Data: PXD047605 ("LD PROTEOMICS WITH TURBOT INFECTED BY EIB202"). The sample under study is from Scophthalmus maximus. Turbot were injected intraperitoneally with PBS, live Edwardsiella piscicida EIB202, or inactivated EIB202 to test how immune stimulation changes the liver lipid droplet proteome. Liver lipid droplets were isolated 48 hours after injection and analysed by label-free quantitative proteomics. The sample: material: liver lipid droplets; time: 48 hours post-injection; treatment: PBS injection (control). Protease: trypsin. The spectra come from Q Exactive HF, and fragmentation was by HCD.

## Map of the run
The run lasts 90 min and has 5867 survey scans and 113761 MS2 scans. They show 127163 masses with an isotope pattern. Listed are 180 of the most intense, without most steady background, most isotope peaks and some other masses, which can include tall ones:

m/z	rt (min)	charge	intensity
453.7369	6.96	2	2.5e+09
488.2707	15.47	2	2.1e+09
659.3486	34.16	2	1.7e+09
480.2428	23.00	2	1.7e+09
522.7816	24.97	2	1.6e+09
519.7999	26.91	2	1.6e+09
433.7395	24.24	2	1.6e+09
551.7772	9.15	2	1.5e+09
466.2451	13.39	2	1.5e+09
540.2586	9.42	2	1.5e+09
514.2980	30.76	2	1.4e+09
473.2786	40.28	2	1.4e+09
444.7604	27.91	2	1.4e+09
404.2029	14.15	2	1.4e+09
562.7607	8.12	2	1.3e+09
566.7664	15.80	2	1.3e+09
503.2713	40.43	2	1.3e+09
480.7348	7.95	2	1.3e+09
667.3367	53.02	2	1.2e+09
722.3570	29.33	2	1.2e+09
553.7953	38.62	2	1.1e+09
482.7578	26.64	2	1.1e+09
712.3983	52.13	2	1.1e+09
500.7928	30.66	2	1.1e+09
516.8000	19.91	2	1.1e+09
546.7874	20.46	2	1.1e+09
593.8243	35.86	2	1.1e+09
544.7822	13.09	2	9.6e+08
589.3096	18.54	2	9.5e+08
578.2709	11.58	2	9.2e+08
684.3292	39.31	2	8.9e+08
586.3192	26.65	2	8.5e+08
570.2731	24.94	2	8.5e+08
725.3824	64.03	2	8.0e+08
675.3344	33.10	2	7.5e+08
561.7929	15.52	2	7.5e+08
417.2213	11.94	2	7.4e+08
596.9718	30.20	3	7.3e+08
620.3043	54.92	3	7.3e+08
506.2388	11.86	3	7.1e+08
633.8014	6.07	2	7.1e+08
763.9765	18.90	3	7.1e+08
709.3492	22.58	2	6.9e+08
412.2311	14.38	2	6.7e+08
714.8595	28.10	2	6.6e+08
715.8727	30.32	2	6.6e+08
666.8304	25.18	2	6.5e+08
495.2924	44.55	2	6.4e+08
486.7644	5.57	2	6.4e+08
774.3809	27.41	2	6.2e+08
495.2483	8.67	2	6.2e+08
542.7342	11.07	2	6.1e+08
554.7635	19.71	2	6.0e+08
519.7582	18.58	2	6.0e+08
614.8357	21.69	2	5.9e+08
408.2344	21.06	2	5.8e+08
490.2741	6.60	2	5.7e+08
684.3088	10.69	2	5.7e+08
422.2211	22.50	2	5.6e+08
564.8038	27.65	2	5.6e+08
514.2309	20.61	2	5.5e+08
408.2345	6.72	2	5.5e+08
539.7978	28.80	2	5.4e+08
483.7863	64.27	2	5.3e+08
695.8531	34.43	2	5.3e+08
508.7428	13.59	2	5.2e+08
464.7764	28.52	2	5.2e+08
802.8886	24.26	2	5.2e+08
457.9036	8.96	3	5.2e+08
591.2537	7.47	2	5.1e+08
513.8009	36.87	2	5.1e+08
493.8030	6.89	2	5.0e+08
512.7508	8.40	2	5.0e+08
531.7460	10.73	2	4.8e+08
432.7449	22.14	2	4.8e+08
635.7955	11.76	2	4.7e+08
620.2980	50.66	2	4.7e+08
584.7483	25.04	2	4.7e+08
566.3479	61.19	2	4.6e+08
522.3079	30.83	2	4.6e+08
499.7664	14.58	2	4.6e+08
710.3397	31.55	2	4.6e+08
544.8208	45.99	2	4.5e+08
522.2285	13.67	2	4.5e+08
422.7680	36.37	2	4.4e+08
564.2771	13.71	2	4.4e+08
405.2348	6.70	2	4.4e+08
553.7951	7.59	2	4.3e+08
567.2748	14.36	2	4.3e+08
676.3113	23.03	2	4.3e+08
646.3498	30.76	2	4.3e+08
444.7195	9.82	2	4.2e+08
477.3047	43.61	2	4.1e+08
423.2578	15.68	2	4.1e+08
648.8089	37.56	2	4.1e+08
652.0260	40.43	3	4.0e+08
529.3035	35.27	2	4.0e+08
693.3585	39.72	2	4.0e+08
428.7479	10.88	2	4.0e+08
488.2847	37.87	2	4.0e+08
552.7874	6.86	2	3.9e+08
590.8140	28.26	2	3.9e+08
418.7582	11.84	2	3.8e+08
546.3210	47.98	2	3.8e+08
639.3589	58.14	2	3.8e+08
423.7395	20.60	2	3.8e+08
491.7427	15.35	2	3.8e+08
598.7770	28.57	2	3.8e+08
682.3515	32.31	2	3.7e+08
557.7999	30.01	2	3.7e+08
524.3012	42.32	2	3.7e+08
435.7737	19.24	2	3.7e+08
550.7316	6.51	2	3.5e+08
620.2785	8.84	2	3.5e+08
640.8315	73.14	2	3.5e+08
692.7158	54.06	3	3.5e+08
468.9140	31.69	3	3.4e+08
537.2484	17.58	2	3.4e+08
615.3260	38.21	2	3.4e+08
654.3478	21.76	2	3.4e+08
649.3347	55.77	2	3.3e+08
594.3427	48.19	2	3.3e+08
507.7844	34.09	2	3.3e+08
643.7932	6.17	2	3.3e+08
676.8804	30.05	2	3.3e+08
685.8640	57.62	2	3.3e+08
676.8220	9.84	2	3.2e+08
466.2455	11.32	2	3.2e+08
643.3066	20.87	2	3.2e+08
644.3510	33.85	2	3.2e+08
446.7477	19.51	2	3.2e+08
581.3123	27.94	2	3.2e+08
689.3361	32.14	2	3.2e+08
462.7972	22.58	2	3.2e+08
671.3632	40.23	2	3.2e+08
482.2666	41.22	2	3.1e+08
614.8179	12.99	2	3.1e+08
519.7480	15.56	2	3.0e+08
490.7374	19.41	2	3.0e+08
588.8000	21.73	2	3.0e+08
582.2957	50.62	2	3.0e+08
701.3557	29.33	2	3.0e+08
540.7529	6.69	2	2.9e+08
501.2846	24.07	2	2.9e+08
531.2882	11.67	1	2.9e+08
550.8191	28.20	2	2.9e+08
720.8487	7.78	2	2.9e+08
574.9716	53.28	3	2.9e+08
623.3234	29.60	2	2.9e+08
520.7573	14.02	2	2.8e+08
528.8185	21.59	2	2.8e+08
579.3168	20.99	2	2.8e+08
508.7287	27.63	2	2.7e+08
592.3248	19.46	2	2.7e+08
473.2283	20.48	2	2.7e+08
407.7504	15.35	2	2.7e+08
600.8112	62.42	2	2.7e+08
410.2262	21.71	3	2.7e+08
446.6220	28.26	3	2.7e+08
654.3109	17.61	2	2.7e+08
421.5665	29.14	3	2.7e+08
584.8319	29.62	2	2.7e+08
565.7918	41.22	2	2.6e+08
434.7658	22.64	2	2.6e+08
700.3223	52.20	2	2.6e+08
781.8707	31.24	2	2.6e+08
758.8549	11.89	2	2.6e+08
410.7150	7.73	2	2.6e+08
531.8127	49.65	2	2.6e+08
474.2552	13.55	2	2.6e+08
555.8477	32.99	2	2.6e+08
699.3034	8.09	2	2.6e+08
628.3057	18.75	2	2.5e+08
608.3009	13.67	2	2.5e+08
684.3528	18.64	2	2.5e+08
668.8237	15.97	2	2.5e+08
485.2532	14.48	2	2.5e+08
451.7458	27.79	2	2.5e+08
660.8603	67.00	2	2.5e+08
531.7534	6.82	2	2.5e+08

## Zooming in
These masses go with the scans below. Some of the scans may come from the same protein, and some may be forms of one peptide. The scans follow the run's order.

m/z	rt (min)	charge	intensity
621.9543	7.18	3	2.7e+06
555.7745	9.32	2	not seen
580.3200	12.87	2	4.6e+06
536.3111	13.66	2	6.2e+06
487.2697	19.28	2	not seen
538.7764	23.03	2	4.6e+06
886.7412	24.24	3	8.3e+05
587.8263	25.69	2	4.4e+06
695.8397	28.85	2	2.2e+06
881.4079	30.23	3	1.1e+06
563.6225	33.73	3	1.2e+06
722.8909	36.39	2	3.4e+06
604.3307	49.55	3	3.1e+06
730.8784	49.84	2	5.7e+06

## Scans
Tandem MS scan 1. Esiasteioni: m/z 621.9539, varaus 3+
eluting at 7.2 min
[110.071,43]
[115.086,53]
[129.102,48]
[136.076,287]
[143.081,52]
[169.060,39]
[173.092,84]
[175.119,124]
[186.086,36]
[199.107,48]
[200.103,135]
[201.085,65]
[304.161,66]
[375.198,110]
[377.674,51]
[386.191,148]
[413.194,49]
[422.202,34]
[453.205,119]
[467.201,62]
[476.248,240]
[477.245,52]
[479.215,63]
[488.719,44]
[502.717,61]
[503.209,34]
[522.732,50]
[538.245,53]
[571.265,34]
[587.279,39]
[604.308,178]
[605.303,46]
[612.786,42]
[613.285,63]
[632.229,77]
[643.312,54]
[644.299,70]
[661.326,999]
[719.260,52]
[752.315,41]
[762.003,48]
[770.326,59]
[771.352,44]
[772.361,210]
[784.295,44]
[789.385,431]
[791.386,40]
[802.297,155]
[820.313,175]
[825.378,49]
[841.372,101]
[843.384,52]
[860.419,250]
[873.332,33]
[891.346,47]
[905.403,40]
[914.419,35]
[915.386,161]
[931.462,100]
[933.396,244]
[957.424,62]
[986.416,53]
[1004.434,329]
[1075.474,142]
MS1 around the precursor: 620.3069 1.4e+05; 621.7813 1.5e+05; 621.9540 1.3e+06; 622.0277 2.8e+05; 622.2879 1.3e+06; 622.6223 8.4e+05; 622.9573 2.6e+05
Leading candidate: YDSHESTLAAQGQTAER [0.99]
Ions assigned: 110.071 = immonium H, 115.086 = AA-CO internal, 136.076 = immonium Y, 143.081 = AA internal, 173.092 = TA internal, 175.119 = y1, 186.086 = QG internal, 200.103 = AQ internal, 201.085 = AE internal, 304.161 = y2, 375.198 = y3, 386.191 = y7-H2O++, 422.202 = y8-NH3++, 467.201 = b8++, 476.248 = y4, 502.717 = b9++, 538.245 = b10++, 587.279 = y5-NH3, 604.308 = y5, 632.229 = b5, 643.312 = y6-H2O, 644.299 = y6-NH3, 661.326 = y6, 719.260 = b6, 772.361 = y7-NH3, 789.385 = y7, 802.297 = b7-H2O, 820.313 = b7, 843.384 = y8-NH3, 860.419 = y8, 905.403 = a8, 914.419 = y9-NH3, 915.386 = b8-H2O, 931.462 = y9, 933.396 = b8, 986.416 = b9-H2O, 1004.434 = b9, 1075.474 = b10

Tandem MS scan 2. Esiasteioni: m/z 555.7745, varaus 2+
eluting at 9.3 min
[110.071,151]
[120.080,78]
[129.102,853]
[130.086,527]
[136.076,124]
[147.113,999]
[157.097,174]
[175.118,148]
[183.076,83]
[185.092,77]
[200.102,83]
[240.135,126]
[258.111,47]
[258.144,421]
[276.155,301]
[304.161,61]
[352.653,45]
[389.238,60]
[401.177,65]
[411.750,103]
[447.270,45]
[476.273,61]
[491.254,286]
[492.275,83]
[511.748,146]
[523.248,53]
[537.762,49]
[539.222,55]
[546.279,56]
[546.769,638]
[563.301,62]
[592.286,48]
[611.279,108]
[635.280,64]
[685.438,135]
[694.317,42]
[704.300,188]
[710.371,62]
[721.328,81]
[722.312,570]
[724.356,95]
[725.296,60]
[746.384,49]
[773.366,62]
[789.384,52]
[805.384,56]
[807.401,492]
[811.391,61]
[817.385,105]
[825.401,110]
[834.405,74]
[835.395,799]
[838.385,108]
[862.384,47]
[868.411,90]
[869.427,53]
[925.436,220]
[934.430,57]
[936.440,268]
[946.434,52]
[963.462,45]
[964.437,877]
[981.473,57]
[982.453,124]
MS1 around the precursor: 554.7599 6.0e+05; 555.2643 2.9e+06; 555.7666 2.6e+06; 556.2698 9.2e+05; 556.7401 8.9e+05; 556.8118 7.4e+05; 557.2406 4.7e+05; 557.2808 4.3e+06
Leading candidate: ERDFSSLEK [0.99]
Ions assigned: 120.080 = immonium F, 129.102 = y1-H2O, 130.086 = y1-NH3, 147.113 = y1, 258.144 = y2-H2O, 276.155 = y2, 352.653 = b6-H2O++, 389.238 = y3, 401.177 = b3, 476.273 = y4, 491.254 = y8++, 546.279 = y5-NH3, 546.769 = precursor-H2O++, 563.301 = y5, 635.280 = b5, 694.317 = a6, 704.300 = b6-H2O, 710.371 = y6, 722.312 = b6, 807.401 = a7, 817.385 = b7-H2O, 825.401 = y7, 835.395 = b7, 936.440 = a8, 946.434 = b8-H2O, 964.437 = b8

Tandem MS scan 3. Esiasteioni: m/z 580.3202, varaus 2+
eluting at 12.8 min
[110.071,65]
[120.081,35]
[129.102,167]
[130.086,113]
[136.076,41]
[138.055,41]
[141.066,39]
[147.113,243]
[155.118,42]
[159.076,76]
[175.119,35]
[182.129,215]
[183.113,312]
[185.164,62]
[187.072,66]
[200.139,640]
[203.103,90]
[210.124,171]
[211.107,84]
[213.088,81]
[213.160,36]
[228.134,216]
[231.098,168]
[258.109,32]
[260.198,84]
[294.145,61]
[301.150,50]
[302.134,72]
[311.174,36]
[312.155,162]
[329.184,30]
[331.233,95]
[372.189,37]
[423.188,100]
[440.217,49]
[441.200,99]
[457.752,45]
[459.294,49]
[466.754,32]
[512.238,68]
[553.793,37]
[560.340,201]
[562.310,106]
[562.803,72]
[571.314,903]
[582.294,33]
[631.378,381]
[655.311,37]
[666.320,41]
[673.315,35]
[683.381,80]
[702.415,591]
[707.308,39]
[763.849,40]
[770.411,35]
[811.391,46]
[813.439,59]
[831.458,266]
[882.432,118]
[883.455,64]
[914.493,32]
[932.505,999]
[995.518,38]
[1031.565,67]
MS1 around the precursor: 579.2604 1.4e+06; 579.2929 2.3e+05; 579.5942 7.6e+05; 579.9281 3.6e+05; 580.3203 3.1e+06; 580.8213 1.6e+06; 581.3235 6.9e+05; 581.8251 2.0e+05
Leading candidate: QVTEAATQALK [0.99]
Ions assigned: 129.102 = y1-H2O, 130.086 = y1-NH3, 147.113 = y1, 200.139 = a2, 203.103 = TE-CO internal, 210.124 = b2-H2O, 211.107 = b2-NH3, 213.088 = TE-H2O internal, 228.134 = b2, 231.098 = TE internal, 260.198 = y2, 301.150 = ATQ internal, 302.134 = TEA internal, 311.174 = b3-H2O, 312.155 = b3-NH3, 329.184 = b3, 331.233 = y3, 372.189 = AATQ internal, 440.217 = b4-H2O, 441.200 = b4-NH3, 457.752 = y9-H2O++, 459.294 = y4, 466.754 = y9++, 512.238 = b5-NH3, 560.340 = y5, 571.314 = precursor-H2O++, 582.294 = b6-H2O, 631.378 = y6, 702.415 = y7, 811.391 = b8-H2O, 813.439 = y8-H2O, 831.458 = y8, 882.432 = b9-H2O, 914.493 = y9-H2O, 932.505 = y9, 995.518 = b10-H2O, 1031.565 = y10

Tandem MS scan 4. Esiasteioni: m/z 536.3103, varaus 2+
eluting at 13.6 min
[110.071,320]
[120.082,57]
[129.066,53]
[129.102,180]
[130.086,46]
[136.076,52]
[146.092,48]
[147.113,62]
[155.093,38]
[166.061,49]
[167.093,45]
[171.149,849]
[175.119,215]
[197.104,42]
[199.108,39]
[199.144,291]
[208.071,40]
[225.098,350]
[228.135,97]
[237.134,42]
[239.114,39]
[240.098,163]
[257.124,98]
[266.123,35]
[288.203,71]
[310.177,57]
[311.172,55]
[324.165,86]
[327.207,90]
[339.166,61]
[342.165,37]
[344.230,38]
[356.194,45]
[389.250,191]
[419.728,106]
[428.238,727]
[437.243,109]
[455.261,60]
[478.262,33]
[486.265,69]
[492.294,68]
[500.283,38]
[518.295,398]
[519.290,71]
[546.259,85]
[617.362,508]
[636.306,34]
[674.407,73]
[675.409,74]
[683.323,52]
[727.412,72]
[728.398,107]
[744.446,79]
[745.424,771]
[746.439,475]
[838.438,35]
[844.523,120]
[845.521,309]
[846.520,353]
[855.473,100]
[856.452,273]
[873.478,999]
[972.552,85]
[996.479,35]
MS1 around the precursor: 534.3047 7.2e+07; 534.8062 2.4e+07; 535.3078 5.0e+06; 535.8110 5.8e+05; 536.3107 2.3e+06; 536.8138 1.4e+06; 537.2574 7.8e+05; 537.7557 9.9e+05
Leading candidate: VVQQVETLR [0.99]
Ions assigned: 171.149 = a2, 175.119 = y1, 199.144 = b2, 228.135 = VQ internal, 257.124 = QQ internal, 288.203 = y2, 310.177 = b3-NH3, 356.194 = VQQ internal, 389.250 = y3, 428.238 = y7-H2O++, 437.243 = y7++, 455.261 = b4, 478.262 = y8-NH3++, 500.283 = y4-H2O, 518.295 = y4, 617.362 = y5, 727.412 = y6-H2O, 728.398 = y6-NH3, 745.424 = y6, 855.473 = y7-H2O, 856.452 = y7-NH3, 873.478 = y7, 972.552 = y8

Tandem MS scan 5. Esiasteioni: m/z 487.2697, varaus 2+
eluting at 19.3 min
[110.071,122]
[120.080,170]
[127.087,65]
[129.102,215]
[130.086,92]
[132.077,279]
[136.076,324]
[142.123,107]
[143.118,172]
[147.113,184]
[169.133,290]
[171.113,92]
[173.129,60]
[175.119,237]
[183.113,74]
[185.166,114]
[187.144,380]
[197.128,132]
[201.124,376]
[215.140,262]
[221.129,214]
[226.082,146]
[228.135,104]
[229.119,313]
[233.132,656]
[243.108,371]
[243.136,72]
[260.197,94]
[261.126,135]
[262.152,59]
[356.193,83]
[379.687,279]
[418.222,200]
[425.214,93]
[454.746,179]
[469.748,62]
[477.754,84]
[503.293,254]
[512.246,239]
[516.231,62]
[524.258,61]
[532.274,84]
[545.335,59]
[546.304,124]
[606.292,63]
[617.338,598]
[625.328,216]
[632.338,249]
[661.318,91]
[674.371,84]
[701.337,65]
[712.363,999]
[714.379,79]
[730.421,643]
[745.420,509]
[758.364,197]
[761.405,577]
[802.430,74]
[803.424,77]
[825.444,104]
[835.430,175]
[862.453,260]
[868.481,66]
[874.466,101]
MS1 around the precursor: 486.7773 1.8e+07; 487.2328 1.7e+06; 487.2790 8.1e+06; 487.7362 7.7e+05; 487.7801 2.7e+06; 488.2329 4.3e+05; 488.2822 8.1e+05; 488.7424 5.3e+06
Leading candidate: VELEGAISR [0.90]
Ions assigned: 175.119 = y1, 201.124 = a2, 229.119 = b2, 262.152 = y2, 503.293 = y5, 632.338 = y6, 745.420 = y7, 874.466 = y8
Probably mixed in: M[+15.9949]ISLSYSR, charge 2, m/z 486.74; its peaks: 261.126 = b2, 425.214 = y3, 512.246 = y4, 625.328 = y5, 712.363 = y6, 825.444 = y7

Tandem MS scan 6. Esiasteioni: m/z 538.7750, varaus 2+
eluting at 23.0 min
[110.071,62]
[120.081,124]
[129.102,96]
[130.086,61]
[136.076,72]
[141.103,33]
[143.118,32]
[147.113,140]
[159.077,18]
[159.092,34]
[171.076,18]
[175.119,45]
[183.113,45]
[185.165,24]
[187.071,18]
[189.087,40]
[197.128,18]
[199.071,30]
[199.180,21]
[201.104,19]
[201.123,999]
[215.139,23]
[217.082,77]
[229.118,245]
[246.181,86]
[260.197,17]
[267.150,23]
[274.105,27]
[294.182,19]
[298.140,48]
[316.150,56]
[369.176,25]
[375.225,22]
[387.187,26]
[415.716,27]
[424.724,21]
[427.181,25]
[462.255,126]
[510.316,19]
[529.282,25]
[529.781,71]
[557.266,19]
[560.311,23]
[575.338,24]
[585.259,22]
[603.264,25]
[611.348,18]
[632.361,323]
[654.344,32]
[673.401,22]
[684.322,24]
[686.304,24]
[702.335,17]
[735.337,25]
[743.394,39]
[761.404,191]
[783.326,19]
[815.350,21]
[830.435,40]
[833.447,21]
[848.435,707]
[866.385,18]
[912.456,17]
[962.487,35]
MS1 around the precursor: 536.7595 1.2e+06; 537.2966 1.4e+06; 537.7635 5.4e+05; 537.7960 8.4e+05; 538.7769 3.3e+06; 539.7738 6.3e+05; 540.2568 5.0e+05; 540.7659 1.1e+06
Leading candidate: DLSEGISEVK [0.99]
Ions assigned: 129.102 = y1-H2O, 130.086 = y1-NH3, 147.113 = y1, 159.077 = EG-CO internal, 187.071 = EG internal, 189.087 = SE-CO internal, 199.071 = SE-H2O internal, 201.123 = a2, 217.082 = SE internal, 229.118 = b2, 246.181 = y2, 274.105 = SEG internal, 298.140 = b3-H2O, 316.150 = b3, 375.225 = y3, 387.187 = LSEG internal, 415.716 = y8-H2O++, 424.724 = y8++, 427.181 = b4-H2O, 462.255 = y4, 575.338 = y5, 632.361 = y6, 684.322 = b7-H2O, 702.335 = b7, 743.394 = y7-H2O, 761.404 = y7, 848.435 = y8

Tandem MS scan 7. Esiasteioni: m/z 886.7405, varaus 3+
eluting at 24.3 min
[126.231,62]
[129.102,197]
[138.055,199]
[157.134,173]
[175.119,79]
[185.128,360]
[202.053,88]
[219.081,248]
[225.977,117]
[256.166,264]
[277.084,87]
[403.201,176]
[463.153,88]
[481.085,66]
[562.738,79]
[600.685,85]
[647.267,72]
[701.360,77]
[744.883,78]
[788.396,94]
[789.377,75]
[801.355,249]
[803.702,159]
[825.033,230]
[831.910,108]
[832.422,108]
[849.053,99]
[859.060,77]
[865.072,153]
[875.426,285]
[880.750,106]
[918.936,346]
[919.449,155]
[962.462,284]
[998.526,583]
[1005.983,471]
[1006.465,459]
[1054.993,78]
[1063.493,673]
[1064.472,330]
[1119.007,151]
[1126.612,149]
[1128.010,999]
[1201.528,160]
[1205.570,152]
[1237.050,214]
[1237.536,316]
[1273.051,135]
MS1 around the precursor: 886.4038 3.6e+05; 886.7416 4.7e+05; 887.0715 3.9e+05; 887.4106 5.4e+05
Leading candidate: LAAM[+15.9949]EDSSSSSSSGSMKPEQLENLR at M+1 [0.99]
Ions assigned: 157.134 = a2, 175.119 = y1, 185.128 = b2, 219.081 = AM[+15.9949] internal, 256.166 = b3, 277.084 = M[+15.9949]E internal, 403.201 = b4, 463.153 = AM[+15.9949]ED internal, 647.267 = b6, 701.360 = y12++, 744.883 = y13++, 788.396 = y14++, 801.355 = y22+++, 825.033 = y23+++, 831.910 = y15++, 865.072 = precursor-CH4SO+++, 875.426 = y16++, 918.936 = y17++, 962.462 = y18++, 998.526 = y8, 1005.983 = y19++, 1063.493 = y20++, 1119.007 = y21-H2O++, 1126.612 = y9, 1128.010 = y21++, 1201.528 = y22++, 1237.050 = y23++

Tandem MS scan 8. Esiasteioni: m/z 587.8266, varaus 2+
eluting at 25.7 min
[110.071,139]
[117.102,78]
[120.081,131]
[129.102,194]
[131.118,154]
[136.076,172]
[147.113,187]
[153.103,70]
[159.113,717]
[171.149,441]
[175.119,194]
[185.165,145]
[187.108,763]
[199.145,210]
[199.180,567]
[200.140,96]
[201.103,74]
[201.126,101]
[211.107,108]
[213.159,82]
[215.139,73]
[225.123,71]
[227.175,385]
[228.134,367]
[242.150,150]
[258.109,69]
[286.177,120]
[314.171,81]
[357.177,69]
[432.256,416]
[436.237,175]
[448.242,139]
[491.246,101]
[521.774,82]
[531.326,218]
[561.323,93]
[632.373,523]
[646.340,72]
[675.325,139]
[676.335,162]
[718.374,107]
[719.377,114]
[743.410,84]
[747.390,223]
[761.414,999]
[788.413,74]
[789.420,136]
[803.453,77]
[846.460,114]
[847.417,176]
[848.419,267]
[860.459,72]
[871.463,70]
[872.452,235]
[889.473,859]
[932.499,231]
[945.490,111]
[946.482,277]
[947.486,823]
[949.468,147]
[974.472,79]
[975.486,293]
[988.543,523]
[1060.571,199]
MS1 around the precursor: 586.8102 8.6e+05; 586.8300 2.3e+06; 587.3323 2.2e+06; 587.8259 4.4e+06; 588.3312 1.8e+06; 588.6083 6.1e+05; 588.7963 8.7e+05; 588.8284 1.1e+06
Leading candidate: SVVQETVGSLR [0.99]
Ions assigned: 159.113 = a2, 171.149 = VV-CO internal, 175.119 = y1, 187.108 = b2, 199.145 = VV internal, 200.140 = VQ-CO internal, 228.134 = VQ internal, 258.109 = QE internal, 286.177 = b3, 357.177 = VQE internal, 432.256 = y4, 436.237 = y8-H2O++, 531.326 = y5, 632.373 = y6, 743.410 = y7-H2O, 761.414 = y7, 871.463 = y8-H2O, 872.452 = y8-NH3, 889.473 = y8, 988.543 = y9

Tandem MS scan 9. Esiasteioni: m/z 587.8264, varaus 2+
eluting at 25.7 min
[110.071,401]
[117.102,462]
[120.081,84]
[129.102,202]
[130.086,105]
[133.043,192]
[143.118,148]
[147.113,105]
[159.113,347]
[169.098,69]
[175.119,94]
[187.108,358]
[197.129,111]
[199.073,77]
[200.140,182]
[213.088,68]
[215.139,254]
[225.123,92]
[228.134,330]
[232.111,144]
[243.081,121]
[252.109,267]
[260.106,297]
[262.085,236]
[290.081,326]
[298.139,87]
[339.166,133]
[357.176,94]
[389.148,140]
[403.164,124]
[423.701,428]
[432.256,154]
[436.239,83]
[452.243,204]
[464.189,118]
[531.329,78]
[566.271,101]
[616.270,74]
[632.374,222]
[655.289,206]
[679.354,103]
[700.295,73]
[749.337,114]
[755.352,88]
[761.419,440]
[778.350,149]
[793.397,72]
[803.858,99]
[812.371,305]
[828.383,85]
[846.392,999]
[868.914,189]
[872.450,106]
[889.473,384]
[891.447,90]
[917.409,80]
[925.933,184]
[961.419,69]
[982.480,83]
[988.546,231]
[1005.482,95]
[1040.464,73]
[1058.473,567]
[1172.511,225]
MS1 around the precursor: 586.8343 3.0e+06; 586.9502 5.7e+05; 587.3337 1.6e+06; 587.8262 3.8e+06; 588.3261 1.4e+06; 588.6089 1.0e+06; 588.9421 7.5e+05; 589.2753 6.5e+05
Same precursor as scan 8 and at about the same time. Recurring here: that scan's b2, y1, y4, y5, y6, y7, y8 and y9.
Leading candidate: SVVQETVGSLR [0.99]
Ions assigned: 159.113 = a2, 169.098 = b2-H2O, 175.119 = y1, 187.108 = b2, 339.166 = VQE-H2O internal, 357.176 = VQE internal, 432.256 = y4, 436.239 = y8-H2O++, 531.329 = y5, 632.374 = y6, 761.419 = y7, 872.450 = y8-NH3, 889.473 = y8, 988.546 = y9
Probably mixed in: VC[+57.0215]ELNINTVHNPDPC[+57.0215]HGTFK, charge 4, m/z 588.78; its peaks: 147.113 = y1, 260.106 = b2, 389.148 = b3, 749.337 = y6, 846.392 = y7, 961.419 = y8, 1058.473 = y9, 1172.511 = y10

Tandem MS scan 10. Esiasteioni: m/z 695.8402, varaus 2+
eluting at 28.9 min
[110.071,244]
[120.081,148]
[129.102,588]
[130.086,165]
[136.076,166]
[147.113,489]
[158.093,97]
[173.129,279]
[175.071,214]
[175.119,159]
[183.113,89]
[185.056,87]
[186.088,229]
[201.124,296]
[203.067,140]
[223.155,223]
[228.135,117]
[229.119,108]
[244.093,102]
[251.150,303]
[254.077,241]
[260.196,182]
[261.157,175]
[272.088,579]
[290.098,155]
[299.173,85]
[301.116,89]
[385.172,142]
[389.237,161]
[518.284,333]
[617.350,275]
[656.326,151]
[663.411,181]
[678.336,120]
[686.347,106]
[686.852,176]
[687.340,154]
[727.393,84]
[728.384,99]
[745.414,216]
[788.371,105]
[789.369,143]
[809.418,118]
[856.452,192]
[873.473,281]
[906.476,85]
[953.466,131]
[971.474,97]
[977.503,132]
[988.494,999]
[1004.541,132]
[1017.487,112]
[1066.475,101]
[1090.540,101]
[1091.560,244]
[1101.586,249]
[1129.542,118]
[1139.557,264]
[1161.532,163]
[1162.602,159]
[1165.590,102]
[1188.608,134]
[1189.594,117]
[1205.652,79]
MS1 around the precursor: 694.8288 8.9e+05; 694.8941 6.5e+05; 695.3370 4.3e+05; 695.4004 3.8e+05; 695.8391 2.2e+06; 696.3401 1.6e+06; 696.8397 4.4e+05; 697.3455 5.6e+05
Leading candidate: DSSLDQQVEELK [0.99]
Ions assigned: 129.102 = y1-H2O, 130.086 = y1-NH3, 147.113 = y1, 173.129 = SL-CO internal, 175.071 = a2, 183.113 = SL-H2O internal, 185.056 = b2-H2O, 201.124 = SL internal, 203.067 = b2, 228.135 = QV internal, 229.119 = LD internal, 244.093 = DQ internal, 260.196 = y2, 272.088 = b3-H2O, 290.098 = b3, 385.172 = b4-H2O, 389.237 = y3, 518.284 = y4, 617.350 = y5, 727.393 = y6-H2O, 728.384 = y6-NH3, 745.414 = y6, 856.452 = y7-NH3, 873.473 = y7, 971.474 = y8-NH3, 988.494 = y8, 1101.586 = y9, 1188.608 = y10

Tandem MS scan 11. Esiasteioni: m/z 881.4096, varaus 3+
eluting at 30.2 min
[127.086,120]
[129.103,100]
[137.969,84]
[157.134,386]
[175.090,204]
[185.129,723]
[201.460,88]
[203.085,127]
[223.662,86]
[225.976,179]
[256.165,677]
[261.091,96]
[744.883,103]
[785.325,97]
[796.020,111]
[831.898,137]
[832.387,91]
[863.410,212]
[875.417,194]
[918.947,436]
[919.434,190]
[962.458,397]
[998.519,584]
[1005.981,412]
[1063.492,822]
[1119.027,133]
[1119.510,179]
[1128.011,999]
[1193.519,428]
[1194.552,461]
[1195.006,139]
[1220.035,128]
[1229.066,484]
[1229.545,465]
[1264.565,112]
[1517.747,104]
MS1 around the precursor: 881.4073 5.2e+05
Leading candidate: LAAMEDSSSSSSSGSMKPEQLENLR at M+1 [0.99]
Ions assigned: 157.134 = a2, 175.090 = AM-CO internal, 185.129 = b2, 203.085 = AM internal, 256.165 = b3, 261.091 = ME internal, 744.883 = y13++, 796.020 = y22+++, 831.898 = y15++, 875.417 = y16++, 918.947 = y17++, 962.458 = y18++, 998.519 = y8, 1005.981 = y19++, 1063.492 = y20++, 1119.510 = y21-NH3++, 1128.011 = y21++, 1193.519 = y22++, 1220.035 = y23-H2O++, 1229.066 = y23++, 1264.565 = y24++

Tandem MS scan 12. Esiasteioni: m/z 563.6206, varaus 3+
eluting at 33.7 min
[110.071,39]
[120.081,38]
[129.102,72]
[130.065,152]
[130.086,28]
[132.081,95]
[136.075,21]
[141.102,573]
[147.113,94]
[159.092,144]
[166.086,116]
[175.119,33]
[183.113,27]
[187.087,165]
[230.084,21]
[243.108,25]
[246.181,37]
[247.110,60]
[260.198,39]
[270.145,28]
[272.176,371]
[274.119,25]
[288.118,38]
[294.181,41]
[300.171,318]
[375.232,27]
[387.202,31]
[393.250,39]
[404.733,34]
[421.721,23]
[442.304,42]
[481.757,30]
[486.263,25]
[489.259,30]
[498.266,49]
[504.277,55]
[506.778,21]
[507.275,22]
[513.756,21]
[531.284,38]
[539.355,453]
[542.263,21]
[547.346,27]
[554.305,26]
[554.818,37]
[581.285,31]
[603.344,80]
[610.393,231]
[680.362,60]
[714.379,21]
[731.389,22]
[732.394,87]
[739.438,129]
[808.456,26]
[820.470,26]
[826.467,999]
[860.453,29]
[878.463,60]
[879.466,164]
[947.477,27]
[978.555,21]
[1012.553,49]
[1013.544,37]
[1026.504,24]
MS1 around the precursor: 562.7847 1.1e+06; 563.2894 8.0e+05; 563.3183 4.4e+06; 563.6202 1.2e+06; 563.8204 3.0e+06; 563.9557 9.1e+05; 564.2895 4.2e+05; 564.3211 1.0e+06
Leading candidate: NQEVASLSQEVETVR [0.90]
Ions assigned: 175.119 = y1, 243.108 = b2, 375.232 = y3, 421.721 = y7-H2O++, 486.263 = y4-H2O, 504.277 = y4, 542.263 = b5, 603.344 = y5, 714.379 = y6-H2O, 732.394 = y6, 860.453 = y7, 947.477 = y8
Probably mixed in: LWSEAPPVVK, charge 2, m/z 563.32; its peaks: 147.113 = y1, 246.181 = y2, 300.171 = b2, 387.202 = b3, 442.304 = y4, 539.355 = y5, 610.393 = y6, 739.438 = y7, 826.467 = y8

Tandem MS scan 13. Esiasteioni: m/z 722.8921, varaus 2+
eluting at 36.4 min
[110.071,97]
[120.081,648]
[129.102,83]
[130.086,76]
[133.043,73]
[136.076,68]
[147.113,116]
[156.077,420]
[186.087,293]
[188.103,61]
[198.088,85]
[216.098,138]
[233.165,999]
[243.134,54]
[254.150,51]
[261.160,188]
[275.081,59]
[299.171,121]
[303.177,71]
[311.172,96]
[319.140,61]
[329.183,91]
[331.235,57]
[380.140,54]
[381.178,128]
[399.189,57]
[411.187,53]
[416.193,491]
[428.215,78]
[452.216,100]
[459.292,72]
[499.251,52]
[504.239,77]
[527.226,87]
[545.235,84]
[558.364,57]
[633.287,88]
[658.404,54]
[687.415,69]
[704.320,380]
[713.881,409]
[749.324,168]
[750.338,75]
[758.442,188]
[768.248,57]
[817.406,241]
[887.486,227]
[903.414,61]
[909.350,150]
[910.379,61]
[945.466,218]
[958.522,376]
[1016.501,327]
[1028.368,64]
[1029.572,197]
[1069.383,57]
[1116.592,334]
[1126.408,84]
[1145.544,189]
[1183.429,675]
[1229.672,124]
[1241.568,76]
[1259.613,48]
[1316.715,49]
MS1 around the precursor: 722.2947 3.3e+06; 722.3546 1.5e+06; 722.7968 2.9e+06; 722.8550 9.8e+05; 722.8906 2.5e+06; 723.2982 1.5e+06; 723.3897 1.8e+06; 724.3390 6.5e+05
Leading candidate: QSLSAAEAEVQALK [0.90]
Ions assigned: 129.102 = y1-H2O, 130.086 = y1-NH3, 147.113 = y1, 188.103 = a2, 198.088 = b2-H2O, 216.098 = b2, 299.171 = VQA internal, 311.172 = b3-H2O, 329.183 = b3, 331.235 = y3, 399.189 = b4-NH3, 428.215 = AEVQ internal, 459.292 = y4, 558.364 = y5, 713.881 = precursor-H2O++, 758.442 = y7, 887.486 = y8, 958.522 = y9, 1029.572 = y10, 1116.592 = y11, 1229.672 = y12, 1316.715 = y13

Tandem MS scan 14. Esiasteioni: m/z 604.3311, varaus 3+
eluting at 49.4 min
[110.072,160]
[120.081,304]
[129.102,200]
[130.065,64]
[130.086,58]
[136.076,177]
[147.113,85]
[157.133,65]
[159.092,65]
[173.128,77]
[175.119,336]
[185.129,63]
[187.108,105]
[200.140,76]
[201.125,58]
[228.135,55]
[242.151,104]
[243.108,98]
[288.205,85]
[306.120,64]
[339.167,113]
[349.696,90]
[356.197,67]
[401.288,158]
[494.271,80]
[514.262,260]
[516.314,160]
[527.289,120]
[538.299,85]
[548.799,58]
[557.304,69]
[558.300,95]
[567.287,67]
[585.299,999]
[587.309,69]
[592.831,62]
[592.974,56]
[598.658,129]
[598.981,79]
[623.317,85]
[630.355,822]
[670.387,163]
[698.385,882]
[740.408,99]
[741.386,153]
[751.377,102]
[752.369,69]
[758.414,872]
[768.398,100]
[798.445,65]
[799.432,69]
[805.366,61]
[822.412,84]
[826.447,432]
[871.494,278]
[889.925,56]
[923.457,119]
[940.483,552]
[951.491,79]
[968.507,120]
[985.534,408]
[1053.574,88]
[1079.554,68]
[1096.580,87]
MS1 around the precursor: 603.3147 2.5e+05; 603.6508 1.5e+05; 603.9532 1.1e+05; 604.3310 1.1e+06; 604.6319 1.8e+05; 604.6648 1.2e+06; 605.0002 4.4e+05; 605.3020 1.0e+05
Leading candidate: RVEEALQNLQNDLLR [0.99]
Ions assigned: 120.081 = b2-NH3++, 157.133 = AL-CO internal, 175.119 = y1, 185.129 = AL internal, 200.140 = NL-CO internal, 228.135 = NL internal, 242.151 = LQ internal, 243.108 = QN internal, 288.205 = y2, 349.696 = b6++, 401.288 = y3, 514.262 = b4, 516.314 = y4, 527.289 = b9++, 557.304 = y9++, 567.287 = b5-H2O, 585.299 = b5, 598.658 = precursor-NH3+++, 630.355 = y5, 670.387 = a6, 698.385 = b6, 740.408 = y6-H2O, 741.386 = y6-NH3, 758.414 = y6, 798.445 = a7, 826.447 = b7, 871.494 = y7, 923.457 = b8-NH3, 940.483 = b8, 968.507 = y8-NH3, 985.534 = y8, 1053.574 = b9, 1096.580 = y9-NH3

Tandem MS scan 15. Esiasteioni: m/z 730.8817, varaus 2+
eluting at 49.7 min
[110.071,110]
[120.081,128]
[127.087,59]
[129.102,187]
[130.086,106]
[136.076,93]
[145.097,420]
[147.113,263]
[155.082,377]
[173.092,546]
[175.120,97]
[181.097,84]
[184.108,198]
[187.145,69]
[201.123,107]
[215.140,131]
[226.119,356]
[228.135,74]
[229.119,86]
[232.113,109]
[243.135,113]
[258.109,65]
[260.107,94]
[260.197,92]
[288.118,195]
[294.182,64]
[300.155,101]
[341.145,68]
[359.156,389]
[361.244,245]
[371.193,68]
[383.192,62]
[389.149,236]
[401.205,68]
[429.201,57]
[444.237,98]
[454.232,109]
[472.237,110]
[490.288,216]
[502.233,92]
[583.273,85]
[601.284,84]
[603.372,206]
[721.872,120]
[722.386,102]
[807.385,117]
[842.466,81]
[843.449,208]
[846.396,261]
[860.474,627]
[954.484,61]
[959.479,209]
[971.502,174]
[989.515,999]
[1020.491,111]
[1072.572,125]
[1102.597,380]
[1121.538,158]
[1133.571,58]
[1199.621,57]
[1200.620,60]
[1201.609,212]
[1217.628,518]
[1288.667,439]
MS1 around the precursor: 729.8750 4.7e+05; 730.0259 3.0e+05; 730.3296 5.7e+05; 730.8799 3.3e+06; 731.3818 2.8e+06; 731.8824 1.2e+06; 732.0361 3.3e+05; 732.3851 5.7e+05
Leading candidate: ATADLEQELETLK [0.99]
Ions assigned: 129.102 = y1-H2O, 130.086 = y1-NH3, 145.097 = a2, 147.113 = y1, 155.082 = b2-H2O, 173.092 = b2, 187.145 = TL-CO internal, 201.123 = DL-CO internal, 215.140 = TL internal, 226.119 = b3-H2O, 229.119 = DL internal, 243.135 = LE internal, 258.109 = EQ internal, 260.197 = y2, 288.118 = TAD internal, 300.155 = ADL internal, 341.145 = b4-H2O, 359.156 = b4, 361.244 = y3, 371.193 = LEQ internal, 401.205 = TADL internal, 429.201 = ADLE internal, 454.232 = b5-H2O, 472.237 = b5, 490.288 = y4, 583.273 = b6-H2O, 601.284 = b6, 603.372 = y5, 721.872 = precursor-H2O++, 842.466 = y7-H2O, 843.449 = y7-NH3, 860.474 = y7, 971.502 = y8-H2O, 989.515 = y8, 1102.597 = y9, 1199.621 = y10-H2O, 1200.620 = y10-H2O iso1, 1217.628 = y10, 1288.667 = y11

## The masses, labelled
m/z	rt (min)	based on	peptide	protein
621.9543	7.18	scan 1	YDSHESTLAAQGQTAER	Putative cytoskeleton-associated protein 4 (A0A2U9B2Y6)
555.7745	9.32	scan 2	ERDFSSLEK	Putative cytoskeleton-associated protein 4 (A0A2U9B2Y6)
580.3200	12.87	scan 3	QVTEAATQALK	Putative cytoskeleton-associated protein 4 (A0A2U9B2Y6)
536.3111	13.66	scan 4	VVQQVETLR	Putative cytoskeleton-associated protein 4 (A0A2U9B2Y6)
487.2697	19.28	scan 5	VELEGAISR	Putative cytoskeleton-associated protein 4 (A0A2U9B2Y6)
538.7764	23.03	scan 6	DLSEGISEVK	Putative cytoskeleton-associated protein 4 (A0A2U9B2Y6)
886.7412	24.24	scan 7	LAAM[+15.9949]EDSSSSSSSGSMKPEQLENLR at M+1	Putative cytoskeleton-associated protein 4 (A0A2U9B2Y6)
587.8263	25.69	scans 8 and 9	SVVQETVGSLR	Putative cytoskeleton-associated protein 4 (A0A2U9B2Y6)
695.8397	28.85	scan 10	DSSLDQQVEELK	Putative cytoskeleton-associated protein 4 (A0A2U9B2Y6)
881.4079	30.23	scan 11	LAAMEDSSSSSSSGSMKPEQLENLR at M+1	Putative cytoskeleton-associated protein 4 (A0A2U9B2Y6)
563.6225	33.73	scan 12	NQEVASLSQEVETVR	Putative cytoskeleton-associated protein 4 (A0A2U9B2Y6)
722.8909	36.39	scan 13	QSLSAAEAEVQALK	Putative cytoskeleton-associated protein 4 (A0A2U9B2Y6)
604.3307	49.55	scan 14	RVEEALQNLQNDLLR	Putative cytoskeleton-associated protein 4 (A0A2U9B2Y6)
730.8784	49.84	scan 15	ATADLEQELETLK	Putative cytoskeleton-associated protein 4 (A0A2U9B2Y6)

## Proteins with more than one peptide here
- Scans 1, 2, 3, 4, 5, 6, 7, 8, 9, 10, 11, 12, 13, 14 and 15: 13 peptides of Putative cytoskeleton-associated protein 4 (F2P81_018894, A0A2U9B2Y6). These scans cover residues 106-114, 129-137, 147-171, 175-183, 273-312, 335-345, 382-411, 435-446 and 449-473 of its 519 residues.